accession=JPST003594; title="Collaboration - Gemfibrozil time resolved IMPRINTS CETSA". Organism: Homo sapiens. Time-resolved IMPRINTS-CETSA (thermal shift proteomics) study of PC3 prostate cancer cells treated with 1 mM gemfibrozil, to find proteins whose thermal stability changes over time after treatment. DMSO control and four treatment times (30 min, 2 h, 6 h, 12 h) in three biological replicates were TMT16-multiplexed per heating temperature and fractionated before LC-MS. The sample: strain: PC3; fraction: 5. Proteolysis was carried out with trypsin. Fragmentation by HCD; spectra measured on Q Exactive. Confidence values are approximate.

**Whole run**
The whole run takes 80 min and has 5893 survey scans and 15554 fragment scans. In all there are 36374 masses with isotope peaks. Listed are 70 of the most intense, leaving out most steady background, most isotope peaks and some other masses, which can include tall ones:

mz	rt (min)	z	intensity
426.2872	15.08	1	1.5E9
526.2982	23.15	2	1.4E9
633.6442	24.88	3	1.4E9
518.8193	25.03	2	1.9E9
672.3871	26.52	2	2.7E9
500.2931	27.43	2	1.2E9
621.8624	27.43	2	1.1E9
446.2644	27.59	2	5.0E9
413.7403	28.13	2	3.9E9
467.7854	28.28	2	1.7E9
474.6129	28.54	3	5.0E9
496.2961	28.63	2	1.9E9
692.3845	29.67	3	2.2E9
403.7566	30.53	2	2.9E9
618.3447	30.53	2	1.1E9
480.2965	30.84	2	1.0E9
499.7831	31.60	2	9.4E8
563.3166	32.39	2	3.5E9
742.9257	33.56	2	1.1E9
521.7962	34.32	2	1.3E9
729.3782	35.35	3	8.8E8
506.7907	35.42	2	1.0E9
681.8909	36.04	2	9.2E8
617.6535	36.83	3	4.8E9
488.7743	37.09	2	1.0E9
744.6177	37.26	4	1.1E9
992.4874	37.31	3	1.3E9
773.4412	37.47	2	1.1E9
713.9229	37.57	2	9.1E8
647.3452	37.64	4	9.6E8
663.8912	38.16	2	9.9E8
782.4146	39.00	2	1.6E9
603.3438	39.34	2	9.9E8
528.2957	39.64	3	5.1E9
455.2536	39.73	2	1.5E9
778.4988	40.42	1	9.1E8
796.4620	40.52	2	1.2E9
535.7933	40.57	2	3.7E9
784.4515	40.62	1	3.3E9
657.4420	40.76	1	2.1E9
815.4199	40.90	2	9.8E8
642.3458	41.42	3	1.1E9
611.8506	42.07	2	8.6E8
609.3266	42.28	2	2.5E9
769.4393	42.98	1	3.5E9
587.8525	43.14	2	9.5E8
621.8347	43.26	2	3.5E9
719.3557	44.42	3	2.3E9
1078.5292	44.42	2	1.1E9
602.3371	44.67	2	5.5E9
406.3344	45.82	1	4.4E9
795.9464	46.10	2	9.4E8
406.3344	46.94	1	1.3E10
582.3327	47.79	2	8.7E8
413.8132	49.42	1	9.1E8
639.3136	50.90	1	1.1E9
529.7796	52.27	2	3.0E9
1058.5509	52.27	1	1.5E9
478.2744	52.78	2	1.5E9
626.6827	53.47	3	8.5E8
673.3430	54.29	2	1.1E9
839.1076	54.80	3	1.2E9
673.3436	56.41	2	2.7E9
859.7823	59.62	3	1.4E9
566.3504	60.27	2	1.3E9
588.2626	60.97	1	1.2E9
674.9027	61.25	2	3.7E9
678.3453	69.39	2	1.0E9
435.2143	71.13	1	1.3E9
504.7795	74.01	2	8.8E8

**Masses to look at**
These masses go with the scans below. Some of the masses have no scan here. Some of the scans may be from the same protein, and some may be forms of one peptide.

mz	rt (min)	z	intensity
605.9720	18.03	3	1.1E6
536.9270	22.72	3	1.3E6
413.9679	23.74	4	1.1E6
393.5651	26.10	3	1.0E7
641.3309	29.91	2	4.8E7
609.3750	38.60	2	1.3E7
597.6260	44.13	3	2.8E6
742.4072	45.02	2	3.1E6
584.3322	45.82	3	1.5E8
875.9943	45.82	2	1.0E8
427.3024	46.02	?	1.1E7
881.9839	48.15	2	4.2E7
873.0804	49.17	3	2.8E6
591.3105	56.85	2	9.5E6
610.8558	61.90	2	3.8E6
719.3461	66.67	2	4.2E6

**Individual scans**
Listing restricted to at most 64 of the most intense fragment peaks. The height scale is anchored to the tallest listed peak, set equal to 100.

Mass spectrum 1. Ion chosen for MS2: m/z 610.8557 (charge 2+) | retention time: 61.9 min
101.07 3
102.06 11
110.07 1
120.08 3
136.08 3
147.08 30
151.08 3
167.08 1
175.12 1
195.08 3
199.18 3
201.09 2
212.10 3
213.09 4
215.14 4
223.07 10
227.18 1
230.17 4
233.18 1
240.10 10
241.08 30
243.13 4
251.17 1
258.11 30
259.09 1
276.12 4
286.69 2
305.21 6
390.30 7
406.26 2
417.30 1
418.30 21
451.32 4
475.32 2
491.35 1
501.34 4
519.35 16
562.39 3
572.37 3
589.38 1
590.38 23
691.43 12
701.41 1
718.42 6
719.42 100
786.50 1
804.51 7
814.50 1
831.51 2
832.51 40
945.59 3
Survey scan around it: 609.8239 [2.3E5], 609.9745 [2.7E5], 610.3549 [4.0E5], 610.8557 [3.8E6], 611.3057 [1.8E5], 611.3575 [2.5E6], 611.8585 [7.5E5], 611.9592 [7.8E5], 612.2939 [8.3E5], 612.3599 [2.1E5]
Match: (tmtpro)-LTAELIEQ - 99%
Source protein: U2 small nuclear ribonucleoprotein A' (SNRPA1, P09661)
Peaks accounted for:
101.07	imm(Q)
102.06	imm(E)
147.08	y1
199.18	internal LI-CO
201.09	internal AE
215.14	internal EL-CO
227.18	internal LI
243.13	internal EL
258.11	y2-H2O
259.09	y2-NH3
276.12	y2
305.21	cleaved tag
390.30	a1
418.30	b1
491.35	a2
501.34	b2-H2O
519.35	b2
562.39	a3
572.37	b3-H2O
590.38	b3
691.43	a4
701.41	b4-H2O
719.42	b4
804.51	a5
814.50	b5-H2O
832.51	b5
945.59	b6

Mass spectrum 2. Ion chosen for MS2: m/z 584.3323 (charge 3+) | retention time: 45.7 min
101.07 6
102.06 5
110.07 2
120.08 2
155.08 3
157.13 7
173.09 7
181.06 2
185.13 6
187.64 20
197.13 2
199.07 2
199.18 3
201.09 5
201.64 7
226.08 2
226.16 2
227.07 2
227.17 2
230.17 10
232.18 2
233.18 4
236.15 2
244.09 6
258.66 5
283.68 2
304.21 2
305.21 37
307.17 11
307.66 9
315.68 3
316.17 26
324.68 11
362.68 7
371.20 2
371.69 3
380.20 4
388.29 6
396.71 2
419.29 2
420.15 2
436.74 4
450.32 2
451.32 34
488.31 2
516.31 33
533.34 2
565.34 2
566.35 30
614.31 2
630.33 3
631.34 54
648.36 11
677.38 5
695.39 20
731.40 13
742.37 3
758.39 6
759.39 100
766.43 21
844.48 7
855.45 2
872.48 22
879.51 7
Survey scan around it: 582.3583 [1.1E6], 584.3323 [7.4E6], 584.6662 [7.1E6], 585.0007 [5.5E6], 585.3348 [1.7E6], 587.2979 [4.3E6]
Match: (tmtpro)-PNDQILAEDK(tmtpro) - 99%
Source protein: Adenosine kinase (ADK, P55263)
Peaks accounted for:
101.07	imm(Q)
102.06	imm(E)
157.13	internal LA-CO
173.09	internal AE-CO
185.13	internal LA
199.18	internal IL-CO
201.09	internal AE
226.16	y1(2+)
227.17	internal IL
244.09	internal DQ
283.68	y2(2+)
305.21	cleaved tag
451.32	y1
488.31	a2
516.31	b2
566.35	y2
614.31	b3-NH3
631.34	b3
677.38	y3-H2O
695.39	y3
731.40	a4
742.37	b4-NH3
759.39	b4
766.43	y4
844.48	a5
855.45	b5-NH3
872.48	b5
879.51	y5

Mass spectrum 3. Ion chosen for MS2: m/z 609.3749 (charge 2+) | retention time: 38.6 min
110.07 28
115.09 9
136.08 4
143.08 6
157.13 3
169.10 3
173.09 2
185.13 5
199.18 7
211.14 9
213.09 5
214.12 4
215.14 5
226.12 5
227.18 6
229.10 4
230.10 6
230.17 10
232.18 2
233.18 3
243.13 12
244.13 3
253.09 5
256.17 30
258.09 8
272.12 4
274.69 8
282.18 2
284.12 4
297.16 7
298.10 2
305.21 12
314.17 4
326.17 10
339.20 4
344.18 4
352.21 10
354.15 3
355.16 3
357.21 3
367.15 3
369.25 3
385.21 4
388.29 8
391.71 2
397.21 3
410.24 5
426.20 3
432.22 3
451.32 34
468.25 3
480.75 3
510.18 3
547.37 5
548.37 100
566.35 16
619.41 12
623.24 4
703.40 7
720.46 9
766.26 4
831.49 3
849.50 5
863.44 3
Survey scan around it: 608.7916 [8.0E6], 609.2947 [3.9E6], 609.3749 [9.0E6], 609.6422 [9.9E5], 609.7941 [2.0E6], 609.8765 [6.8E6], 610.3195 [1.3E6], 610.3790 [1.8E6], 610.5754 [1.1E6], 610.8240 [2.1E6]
Match: AAILETAPK(tmtpro) - 99%
Source protein: Ribosome-binding protein 1 (RRBP1, Q9P2E9)
Peaks accounted for:
115.09	a2
143.08	b2
157.13	internal AI-CO
169.10	internal AP
173.09	internal TA
185.13	internal AI
199.18	internal IL-CO
215.14	internal LE-CO
227.18	internal IL
243.13	internal LE
256.17	b3
305.21	cleaved tag
326.17	internal LET-H2O
344.18	internal LET
369.25	b4
451.32	y1
548.37	y2
619.41	y3
720.46	y4
831.49	y5-H2O
849.50	y5

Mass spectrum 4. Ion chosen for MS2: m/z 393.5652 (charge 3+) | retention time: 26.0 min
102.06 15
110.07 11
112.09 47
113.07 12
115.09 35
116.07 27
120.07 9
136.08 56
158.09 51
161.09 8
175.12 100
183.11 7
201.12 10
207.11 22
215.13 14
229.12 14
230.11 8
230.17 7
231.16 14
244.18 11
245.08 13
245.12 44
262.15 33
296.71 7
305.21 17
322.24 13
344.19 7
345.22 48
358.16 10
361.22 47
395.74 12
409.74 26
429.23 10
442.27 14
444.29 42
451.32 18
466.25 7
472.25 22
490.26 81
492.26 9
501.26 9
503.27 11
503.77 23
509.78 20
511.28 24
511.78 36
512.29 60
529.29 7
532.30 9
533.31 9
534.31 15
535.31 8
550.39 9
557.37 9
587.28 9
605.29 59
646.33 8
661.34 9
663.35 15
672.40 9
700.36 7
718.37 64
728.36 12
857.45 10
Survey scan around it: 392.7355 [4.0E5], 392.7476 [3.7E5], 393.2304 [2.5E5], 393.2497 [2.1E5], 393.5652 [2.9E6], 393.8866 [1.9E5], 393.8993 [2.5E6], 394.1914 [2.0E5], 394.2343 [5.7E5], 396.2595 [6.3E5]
Match: (tmtpro)-RLDEVSR - 99%
Source protein: Ribosome-binding protein 1 (RRBP1, Q9P2E9)
Peaks accounted for:
102.06	imm(E)
112.09	imm(R-NH3)
158.09	y1-NH3
175.12	y1
201.12	internal LD-CO
229.12	internal LD
231.16	b1(2+)
245.08	internal DE
245.12	y2-NH3
262.15	y2
305.21	cleaved tag
344.19	y3-NH3
345.22	b3(2+)
358.16	internal LDE
361.22	y3
409.74	b4(2+)
472.25	y4-H2O
490.26	y4
557.37	b2-NH3
587.28	y5-H2O
605.29	y5
672.40	b3-NH3
700.36	y6-H2O
718.37	y6

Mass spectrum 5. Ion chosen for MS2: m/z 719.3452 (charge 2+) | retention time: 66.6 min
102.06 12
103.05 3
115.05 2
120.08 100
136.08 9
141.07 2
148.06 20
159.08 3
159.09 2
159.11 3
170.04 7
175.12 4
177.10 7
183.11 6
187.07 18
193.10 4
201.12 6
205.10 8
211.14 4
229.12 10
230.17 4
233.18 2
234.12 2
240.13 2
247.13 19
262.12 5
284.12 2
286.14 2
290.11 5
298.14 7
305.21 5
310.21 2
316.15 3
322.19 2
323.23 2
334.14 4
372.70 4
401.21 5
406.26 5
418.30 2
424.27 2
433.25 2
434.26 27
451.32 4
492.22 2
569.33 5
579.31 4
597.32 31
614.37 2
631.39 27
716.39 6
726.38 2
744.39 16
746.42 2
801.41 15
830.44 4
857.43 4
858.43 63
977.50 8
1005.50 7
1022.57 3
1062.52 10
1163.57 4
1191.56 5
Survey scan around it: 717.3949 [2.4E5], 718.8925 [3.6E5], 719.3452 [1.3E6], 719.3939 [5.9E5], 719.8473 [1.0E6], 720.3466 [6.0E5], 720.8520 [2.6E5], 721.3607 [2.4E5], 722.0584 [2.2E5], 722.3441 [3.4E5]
Match: (tmtpro)-EYFGGFGEVE - 99%
Source protein: Heterogeneous nuclear ribonucleoprotein D0 (HNRNPD, Q14103)
Peaks accounted for:
102.06	imm(E)
115.05	internal GG
120.08	imm(F)
136.08	imm(Y)
148.06	y1
159.08	internal GE-CO
177.10	internal FG-CO
187.07	internal GE
205.10	internal FG
229.12	y2-H2O
247.13	y2
262.12	internal FGG
286.14	internal GEV
305.21	cleaved tag
334.14	internal FGE
406.26	a1
434.26	b1
569.33	a2
579.31	b2-H2O
597.32	b2
716.39	a3
726.38	b3-H2O
744.39	b3
801.41	b4
830.44	a5
858.43	b5
977.50	a6
1005.50	b6
1062.52	b7
1163.57	a8
1191.56	b8

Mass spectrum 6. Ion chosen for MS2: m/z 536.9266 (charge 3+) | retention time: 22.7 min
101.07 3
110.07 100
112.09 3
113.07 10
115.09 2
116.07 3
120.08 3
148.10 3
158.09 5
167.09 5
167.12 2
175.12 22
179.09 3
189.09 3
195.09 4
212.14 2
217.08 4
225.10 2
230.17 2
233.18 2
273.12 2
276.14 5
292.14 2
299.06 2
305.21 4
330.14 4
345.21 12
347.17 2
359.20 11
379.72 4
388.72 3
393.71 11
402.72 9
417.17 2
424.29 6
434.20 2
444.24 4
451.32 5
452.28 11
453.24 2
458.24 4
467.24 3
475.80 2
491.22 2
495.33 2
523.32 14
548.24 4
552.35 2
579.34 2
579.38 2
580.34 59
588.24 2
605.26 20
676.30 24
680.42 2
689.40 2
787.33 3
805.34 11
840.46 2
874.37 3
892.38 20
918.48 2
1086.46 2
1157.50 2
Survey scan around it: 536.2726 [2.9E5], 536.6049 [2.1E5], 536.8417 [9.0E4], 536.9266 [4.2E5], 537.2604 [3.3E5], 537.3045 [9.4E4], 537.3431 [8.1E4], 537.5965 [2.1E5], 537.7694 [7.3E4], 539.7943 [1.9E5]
Match: (tmtpro)-FAGHSEAGGGSGDR - 99%
Source protein: Serine/threonine-protein kinase PAK 4 (PAK4, O96013)
Peaks accounted for:
110.07	imm(H)
112.09	imm(R-NH3)
120.08	imm(F)
158.09	y1-NH3
167.09	internal GH-CO
175.12	y1
189.09	internal SE-CO
195.09	internal GH
217.08	internal SE
225.10	internal HS
273.12	y2-NH3
305.21	cleaved tag
330.14	y3-NH3
347.17	y3
359.20	b4(2+)
393.71	b5-H2O(2+)
402.72	b5(2+)
417.17	y4-NH3
424.29	a1
434.20	y4
452.28	b1
458.24	b6-H2O(2+)
467.24	b6(2+)
491.22	y5
495.33	a2
523.32	b2
548.24	y6
552.35	a3
580.34	b3
588.24	y7-NH3
605.26	y7
676.30	y8
787.33	y9-H2O
805.34	y9
874.37	y10-H2O
892.38	y10
1086.46	y12
1157.50	y13

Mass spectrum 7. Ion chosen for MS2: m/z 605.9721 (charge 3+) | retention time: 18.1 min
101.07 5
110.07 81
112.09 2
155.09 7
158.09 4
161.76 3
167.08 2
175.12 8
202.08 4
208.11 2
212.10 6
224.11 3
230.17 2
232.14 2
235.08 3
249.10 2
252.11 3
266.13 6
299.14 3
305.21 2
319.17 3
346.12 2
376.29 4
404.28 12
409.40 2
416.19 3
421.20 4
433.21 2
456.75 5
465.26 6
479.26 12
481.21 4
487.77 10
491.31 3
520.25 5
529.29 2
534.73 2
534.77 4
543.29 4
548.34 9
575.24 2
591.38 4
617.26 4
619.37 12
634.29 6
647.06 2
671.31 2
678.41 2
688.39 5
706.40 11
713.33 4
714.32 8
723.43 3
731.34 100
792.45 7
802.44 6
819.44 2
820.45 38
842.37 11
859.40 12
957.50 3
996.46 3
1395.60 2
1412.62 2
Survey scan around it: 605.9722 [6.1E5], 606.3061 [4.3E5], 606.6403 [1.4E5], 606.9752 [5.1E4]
Match: (tmtpro)-VSGASNHQPNSNSGR - 99%
Source protein: Isoleucine--tRNA ligase, mitochondrial (IARS2, Q9NSE4)
Peaks accounted for:
101.07	imm(Q)
110.07	imm(H)
112.09	imm(R-NH3)
158.09	y1-NH3
175.12	y1
202.08	internal SN
208.11	y4-H2O(2+)
212.10	internal PN
224.11	internal NH-CO
232.14	y2
252.11	internal NH
266.13	internal HQ
299.14	internal PNS
305.21	cleaved tag
319.17	y3
376.29	a1
404.28	b1
416.19	y4-NH3
421.20	y8-H2O(2+)
433.21	y4
479.26	b7(2+)
491.31	b2
520.25	y5
534.77	b8-NH3(2+)
543.29	b8(2+)
548.34	b3
591.38	a4
617.26	y6-NH3
619.37	b4
634.29	y6
678.41	a5
688.39	b5-H2O
706.40	b5
713.33	y7-H2O
714.32	y7-NH3
731.34	y7
792.45	a6
802.44	b6-H2O
820.45	b6
842.37	y8-NH3
859.40	y8
957.50	b7
996.46	y9
1395.60	y14-NH3
1412.62	y14

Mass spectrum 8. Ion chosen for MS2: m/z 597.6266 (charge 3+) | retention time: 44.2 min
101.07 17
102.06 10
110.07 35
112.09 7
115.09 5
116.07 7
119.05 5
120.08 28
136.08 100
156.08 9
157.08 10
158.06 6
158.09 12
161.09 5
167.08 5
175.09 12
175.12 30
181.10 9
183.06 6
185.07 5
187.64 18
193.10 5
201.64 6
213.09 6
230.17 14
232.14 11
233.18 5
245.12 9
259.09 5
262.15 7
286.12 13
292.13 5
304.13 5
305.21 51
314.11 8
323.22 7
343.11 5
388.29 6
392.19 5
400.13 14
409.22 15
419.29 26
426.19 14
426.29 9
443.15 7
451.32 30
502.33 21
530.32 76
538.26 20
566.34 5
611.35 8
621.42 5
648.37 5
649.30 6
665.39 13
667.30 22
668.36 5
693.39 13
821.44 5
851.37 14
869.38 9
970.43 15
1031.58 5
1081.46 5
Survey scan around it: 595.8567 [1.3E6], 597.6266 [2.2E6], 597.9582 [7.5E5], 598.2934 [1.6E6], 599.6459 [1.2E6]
Match: (tmtpro)-PQYQTW(ox)EEFSR - 90%
Source protein: Signal recognition particle 9 kDa protein (SRP9, P49458)
Peaks accounted for:
101.07	imm(Q)
102.06	imm(E)
112.09	imm(R-NH3)
120.08	imm(F)
136.08	imm(Y)
158.09	y1-NH3
175.12	y1
245.12	y2-NH3
259.09	internal EE
262.15	y2
286.12	internal TW(ox)-H2O
292.13	internal QY
304.13	internal TW(ox)
305.21	cleaved tag
392.19	y3-NH3
409.22	y3
426.19	y6-H2O(2+)
502.33	a2
530.32	b2
538.26	y4
649.30	y5-H2O
665.39	a3
667.30	y5
693.39	b3
821.44	b4
851.37	y6-H2O
869.38	y6
970.43	y7
1081.46	y8-NH3

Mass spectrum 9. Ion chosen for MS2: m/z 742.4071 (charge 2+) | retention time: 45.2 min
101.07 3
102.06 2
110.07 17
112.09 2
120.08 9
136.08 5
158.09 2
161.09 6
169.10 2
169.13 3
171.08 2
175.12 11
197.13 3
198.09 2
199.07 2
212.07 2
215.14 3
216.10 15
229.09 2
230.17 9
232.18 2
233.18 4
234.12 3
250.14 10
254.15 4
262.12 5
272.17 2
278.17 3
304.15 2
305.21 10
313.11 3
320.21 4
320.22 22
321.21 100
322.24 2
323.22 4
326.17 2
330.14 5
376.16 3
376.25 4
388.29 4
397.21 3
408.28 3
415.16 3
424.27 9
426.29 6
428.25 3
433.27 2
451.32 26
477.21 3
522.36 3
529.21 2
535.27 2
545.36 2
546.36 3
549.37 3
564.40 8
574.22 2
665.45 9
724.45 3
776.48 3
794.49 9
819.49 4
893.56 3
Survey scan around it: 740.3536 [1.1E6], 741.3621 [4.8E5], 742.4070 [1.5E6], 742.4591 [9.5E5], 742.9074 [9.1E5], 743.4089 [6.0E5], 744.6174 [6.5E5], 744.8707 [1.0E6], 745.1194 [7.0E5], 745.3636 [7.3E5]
Match: TNNFNVETLK(tmtpro) - 99%
Source protein: Glycogen [starch] synthase, muscle (GYS1, P13807) (or a close relative)
Peaks accounted for:
102.06	imm(E)
120.08	imm(F)
198.09	b2-H2O
199.07	b2-NH3
216.10	b2
305.21	cleaved tag
313.11	b3-NH3
330.14	b3
376.16	internal NNF
451.32	y1
477.21	b4
564.40	y2
574.22	b5-NH3
665.45	y3
776.48	y4-H2O
794.49	y4
893.56	y5

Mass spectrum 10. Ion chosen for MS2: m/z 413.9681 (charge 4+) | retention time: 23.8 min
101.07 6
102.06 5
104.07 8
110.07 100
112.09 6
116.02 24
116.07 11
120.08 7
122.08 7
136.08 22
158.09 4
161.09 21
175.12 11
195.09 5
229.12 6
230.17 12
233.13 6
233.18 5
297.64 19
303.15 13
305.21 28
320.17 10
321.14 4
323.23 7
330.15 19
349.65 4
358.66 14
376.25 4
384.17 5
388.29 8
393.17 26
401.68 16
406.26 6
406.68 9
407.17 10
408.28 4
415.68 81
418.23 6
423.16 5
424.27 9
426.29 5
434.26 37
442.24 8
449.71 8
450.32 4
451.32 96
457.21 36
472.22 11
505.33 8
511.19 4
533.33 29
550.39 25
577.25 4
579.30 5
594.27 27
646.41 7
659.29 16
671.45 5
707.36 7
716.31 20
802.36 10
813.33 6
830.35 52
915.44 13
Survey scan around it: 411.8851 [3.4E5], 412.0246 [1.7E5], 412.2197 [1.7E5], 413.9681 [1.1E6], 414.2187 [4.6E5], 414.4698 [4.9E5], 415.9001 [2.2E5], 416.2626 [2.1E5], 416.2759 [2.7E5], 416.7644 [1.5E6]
Match: YRHSDGNLC(cam)VK(tmtpro) - 99%
Source protein: Signal recognition particle 9 kDa protein (SRP9, P49458)
Peaks accounted for:
110.07	imm(H)
112.09	imm(R-NH3)
136.08	imm(Y)
229.12	b3(2+)
303.15	b2-NH3
305.21	cleaved tag
320.17	b2
321.14	b5-H2O(2+)
330.15	b5(2+)
349.65	b6-H2O(2+)
358.66	b6(2+)
406.68	b7-H2O(2+)
407.17	b7-NH3(2+)
415.68	b7(2+)
451.32	y1
472.22	b8(2+)
550.39	y2
659.29	b5
716.31	b6
802.36	a7
813.33	b7-NH3
830.35	b7

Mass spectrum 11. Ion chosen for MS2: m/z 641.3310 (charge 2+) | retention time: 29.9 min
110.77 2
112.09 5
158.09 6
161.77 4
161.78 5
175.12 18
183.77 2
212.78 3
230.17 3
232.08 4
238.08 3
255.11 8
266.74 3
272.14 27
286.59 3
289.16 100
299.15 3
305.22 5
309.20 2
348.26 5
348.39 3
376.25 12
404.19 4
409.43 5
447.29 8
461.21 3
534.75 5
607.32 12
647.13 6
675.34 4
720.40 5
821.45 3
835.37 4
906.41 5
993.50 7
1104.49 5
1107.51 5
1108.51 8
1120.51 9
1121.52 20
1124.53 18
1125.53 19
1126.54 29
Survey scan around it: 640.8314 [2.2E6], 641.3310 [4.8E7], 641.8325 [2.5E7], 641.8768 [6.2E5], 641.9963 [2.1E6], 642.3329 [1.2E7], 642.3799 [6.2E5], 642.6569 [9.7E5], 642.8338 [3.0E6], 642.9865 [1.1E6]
Match: (tmtpro)-AAC(cam)ITGDNR - 99%
Source protein: Adenosine kinase (ADK, P55263)
Peaks accounted for:
112.09	imm(R-NH3)
158.09	y1-NH3
175.12	y1
232.08	internal AC(cam)
272.14	y2-NH3
289.16	y2
305.22	cleaved tag
348.26	a1
376.25	b1
404.19	y3
447.29	b2
461.21	y4
607.32	b3
675.34	y6
720.40	b4
821.45	b5
835.37	y7
906.41	y8
993.50	b7

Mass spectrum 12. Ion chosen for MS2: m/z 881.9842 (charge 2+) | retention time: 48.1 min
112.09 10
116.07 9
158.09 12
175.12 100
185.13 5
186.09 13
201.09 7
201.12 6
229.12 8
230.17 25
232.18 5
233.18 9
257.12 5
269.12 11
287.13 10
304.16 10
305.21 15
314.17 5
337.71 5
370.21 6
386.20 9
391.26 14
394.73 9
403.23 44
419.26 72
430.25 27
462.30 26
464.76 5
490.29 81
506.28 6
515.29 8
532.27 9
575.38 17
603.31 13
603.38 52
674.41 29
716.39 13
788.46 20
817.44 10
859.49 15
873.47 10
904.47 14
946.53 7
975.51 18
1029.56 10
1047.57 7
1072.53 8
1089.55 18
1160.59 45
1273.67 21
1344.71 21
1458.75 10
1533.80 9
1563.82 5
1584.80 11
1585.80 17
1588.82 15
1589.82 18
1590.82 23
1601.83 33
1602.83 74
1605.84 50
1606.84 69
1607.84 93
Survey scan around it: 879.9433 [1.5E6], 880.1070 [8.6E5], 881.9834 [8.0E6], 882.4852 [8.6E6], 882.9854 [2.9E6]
Match: (tmtpro)-NAIANASTLAEVER - 99%
Source protein: U2 small nuclear ribonucleoprotein A' (SNRPA1, P09661)
Peaks accounted for:
112.09	imm(R-NH3)
158.09	y1-NH3
175.12	y1
185.13	internal AI
186.09	internal AN
201.09	internal AE
201.12	internal EV-CO
229.12	internal EV
257.12	internal ANA
287.13	y2-NH3
304.16	y2
305.21	cleaved tag
314.17	internal LAE
370.21	internal AIAN
386.20	y3-NH3
391.26	a1
403.23	y3
419.26	b1
462.30	a2
490.29	b2
532.27	y4
575.38	a3
603.31	y5
603.38	b3
674.41	b4
716.39	y6
788.46	b5
817.44	y7
859.49	b6
873.47	parent-NH3(2+)
904.47	y8
946.53	b7
975.51	y9
1029.56	b8-H2O
1047.57	b8
1072.53	y10-NH3
1089.55	y10
1160.59	y11
1273.67	y12
1344.71	y13

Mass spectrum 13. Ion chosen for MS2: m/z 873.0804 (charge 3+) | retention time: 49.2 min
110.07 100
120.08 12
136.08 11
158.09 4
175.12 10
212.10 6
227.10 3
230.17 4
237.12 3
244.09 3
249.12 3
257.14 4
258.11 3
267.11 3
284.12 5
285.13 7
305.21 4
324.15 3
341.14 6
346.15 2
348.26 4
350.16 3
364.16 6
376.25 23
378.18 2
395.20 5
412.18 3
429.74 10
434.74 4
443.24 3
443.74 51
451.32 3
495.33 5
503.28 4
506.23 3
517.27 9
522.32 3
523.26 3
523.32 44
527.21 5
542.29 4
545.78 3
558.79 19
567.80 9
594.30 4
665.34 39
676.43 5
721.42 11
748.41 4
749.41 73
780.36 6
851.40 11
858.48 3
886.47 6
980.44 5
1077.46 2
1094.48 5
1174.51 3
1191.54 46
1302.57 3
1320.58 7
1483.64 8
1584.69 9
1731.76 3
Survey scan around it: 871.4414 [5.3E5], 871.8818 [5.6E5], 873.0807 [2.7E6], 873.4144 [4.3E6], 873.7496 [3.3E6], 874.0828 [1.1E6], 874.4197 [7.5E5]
Match: (tmtpro)-AFPEHFTYEPNEADAAQGYR - 99%
Source protein: Glycogen [starch] synthase, muscle (GYS1, P13807)
Peaks accounted for:
110.07	imm(H)
120.08	imm(F)
136.08	imm(Y)
158.09	y1-NH3
175.12	y1
212.10	internal PN
227.10	internal PE
244.09	internal NE
249.12	internal FT
257.14	internal HF-CO
258.11	internal ADA
267.11	internal EH
285.13	internal HF
305.21	cleaved tag
341.14	internal EPN
346.15	internal PEH-H2O
348.26	a1
364.16	internal PEH
376.25	b1
378.18	y3-NH3
395.20	y3
412.18	internal PNEA
434.74	b5-H2O(2+)
443.74	b5(2+)
495.33	a2
506.23	y4-NH3
517.27	b6(2+)
523.26	y4
523.32	b2
527.21	internal PNEAD
558.79	b7-H2O(2+)
567.80	b7(2+)
594.30	y5
665.34	y6
721.42	a4
749.41	b4
780.36	y7
851.40	y8
858.48	a5
886.47	b5
980.44	y9
1077.46	y10-NH3
1094.48	y10
1174.51	y11-NH3
1191.54	y11
1302.57	y12-H2O
1320.58	y12
1483.64	y13
1584.69	y14
1731.76	y15

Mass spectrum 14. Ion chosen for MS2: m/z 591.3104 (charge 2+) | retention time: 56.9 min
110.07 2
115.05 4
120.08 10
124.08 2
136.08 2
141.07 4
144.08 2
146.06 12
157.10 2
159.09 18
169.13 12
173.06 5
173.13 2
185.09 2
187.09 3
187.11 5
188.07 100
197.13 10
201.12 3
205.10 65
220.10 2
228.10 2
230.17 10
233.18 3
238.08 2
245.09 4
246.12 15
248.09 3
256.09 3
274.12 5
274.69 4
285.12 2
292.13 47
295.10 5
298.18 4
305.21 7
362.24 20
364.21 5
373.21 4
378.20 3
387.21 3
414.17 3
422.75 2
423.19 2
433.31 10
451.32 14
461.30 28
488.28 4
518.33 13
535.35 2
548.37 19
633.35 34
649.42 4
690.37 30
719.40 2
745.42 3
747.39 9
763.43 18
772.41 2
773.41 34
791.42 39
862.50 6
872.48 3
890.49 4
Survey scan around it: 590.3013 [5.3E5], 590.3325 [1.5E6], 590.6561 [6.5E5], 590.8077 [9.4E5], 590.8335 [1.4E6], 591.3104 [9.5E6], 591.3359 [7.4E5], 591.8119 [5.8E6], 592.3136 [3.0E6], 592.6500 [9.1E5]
Match: (tmtpro)-GVGDGTVSW - 99%
Source protein: Ubiquitin-conjugating enzyme E2 variant 1 (UBE2V1, Q13404) (or a close relative)
Peaks accounted for:
157.10	internal VG
159.09	imm(W)
173.06	internal GD
173.13	internal TV-CO
187.09	y1-H2O
187.11	internal VS
201.12	internal TV
205.10	y1
274.12	y2-H2O
292.13	y2
305.21	cleaved tag
362.24	b1
433.31	a2
461.30	b2
518.33	b3
633.35	b4
690.37	b5
763.43	a6
773.41	b6-H2O
791.42	b6
862.50	a7
872.48	b7-H2O
890.49	b7

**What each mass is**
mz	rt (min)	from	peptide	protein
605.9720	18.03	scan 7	(tmtpro)-VSGASNHQPNSNSGR	IARS2
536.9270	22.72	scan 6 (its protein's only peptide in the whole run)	(tmtpro)-FAGHSEAGGGSGDR	PAK4 (rests on one peptide)
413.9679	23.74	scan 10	YRHSDGNLC(cam)VK(tmtpro)	SRP9
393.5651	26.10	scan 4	(tmtpro)-RLDEVSR	RRBP1
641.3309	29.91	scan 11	(tmtpro)-AAC(cam)ITGDNR	ADK
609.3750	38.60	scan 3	AAILETAPK(tmtpro)	RRBP1
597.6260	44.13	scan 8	(tmtpro)-PQYQTW(ox)EEFSR	SRP9
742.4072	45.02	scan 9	TNNFNVETLK(tmtpro)	GYS1 (or a close relative)
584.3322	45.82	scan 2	(tmtpro)-PNDQILAEDK(tmtpro)	ADK
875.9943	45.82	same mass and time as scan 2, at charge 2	(tmtpro)-PNDQILAEDK(tmtpro)	ADK
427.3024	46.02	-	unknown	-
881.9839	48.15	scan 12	(tmtpro)-NAIANASTLAEVER	SNRPA1
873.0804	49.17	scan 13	(tmtpro)-AFPEHFTYEPNEADAAQGYR	GYS1
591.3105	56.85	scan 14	(tmtpro)-GVGDGTVSW	UBE2V1 (or a close relative)
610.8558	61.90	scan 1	(tmtpro)-LTAELIEQ	SNRPA1
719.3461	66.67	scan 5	(tmtpro)-EYFGGFGEVE	HNRNPD

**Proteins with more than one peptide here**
- Scans 1 and 12: 2 peptides of U2 small nuclear ribonucleoprotein A' (SNRPA1, P09661). These scans cover residues 4-11 and 206-219 of its 255 residues.
- Scans 2 and 11: 2 peptides of Adenosine kinase (ADK, P55263). These scans cover residues 52-61 and 141-149 of its 362 residues.
- Scans 3 and 4: 2 peptides of Ribosome-binding protein 1 (RRBP1, Q9P2E9). These scans cover residues 167-175 and 883-889 of its 1410 residues.
- Scans 8 and 10: 2 peptides of Signal recognition particle 9 kDa protein (SRP9, P49458). These scans cover residues 2-12 and 31-41 of its 86 residues.
- Scans 9 and 13: 2 peptides of Glycogen [starch] synthase, muscle (GYS1, P13807). These scans cover residues 372-381 and 616-635 of its 737 residues. 1 of the peptides could also come from a close relative.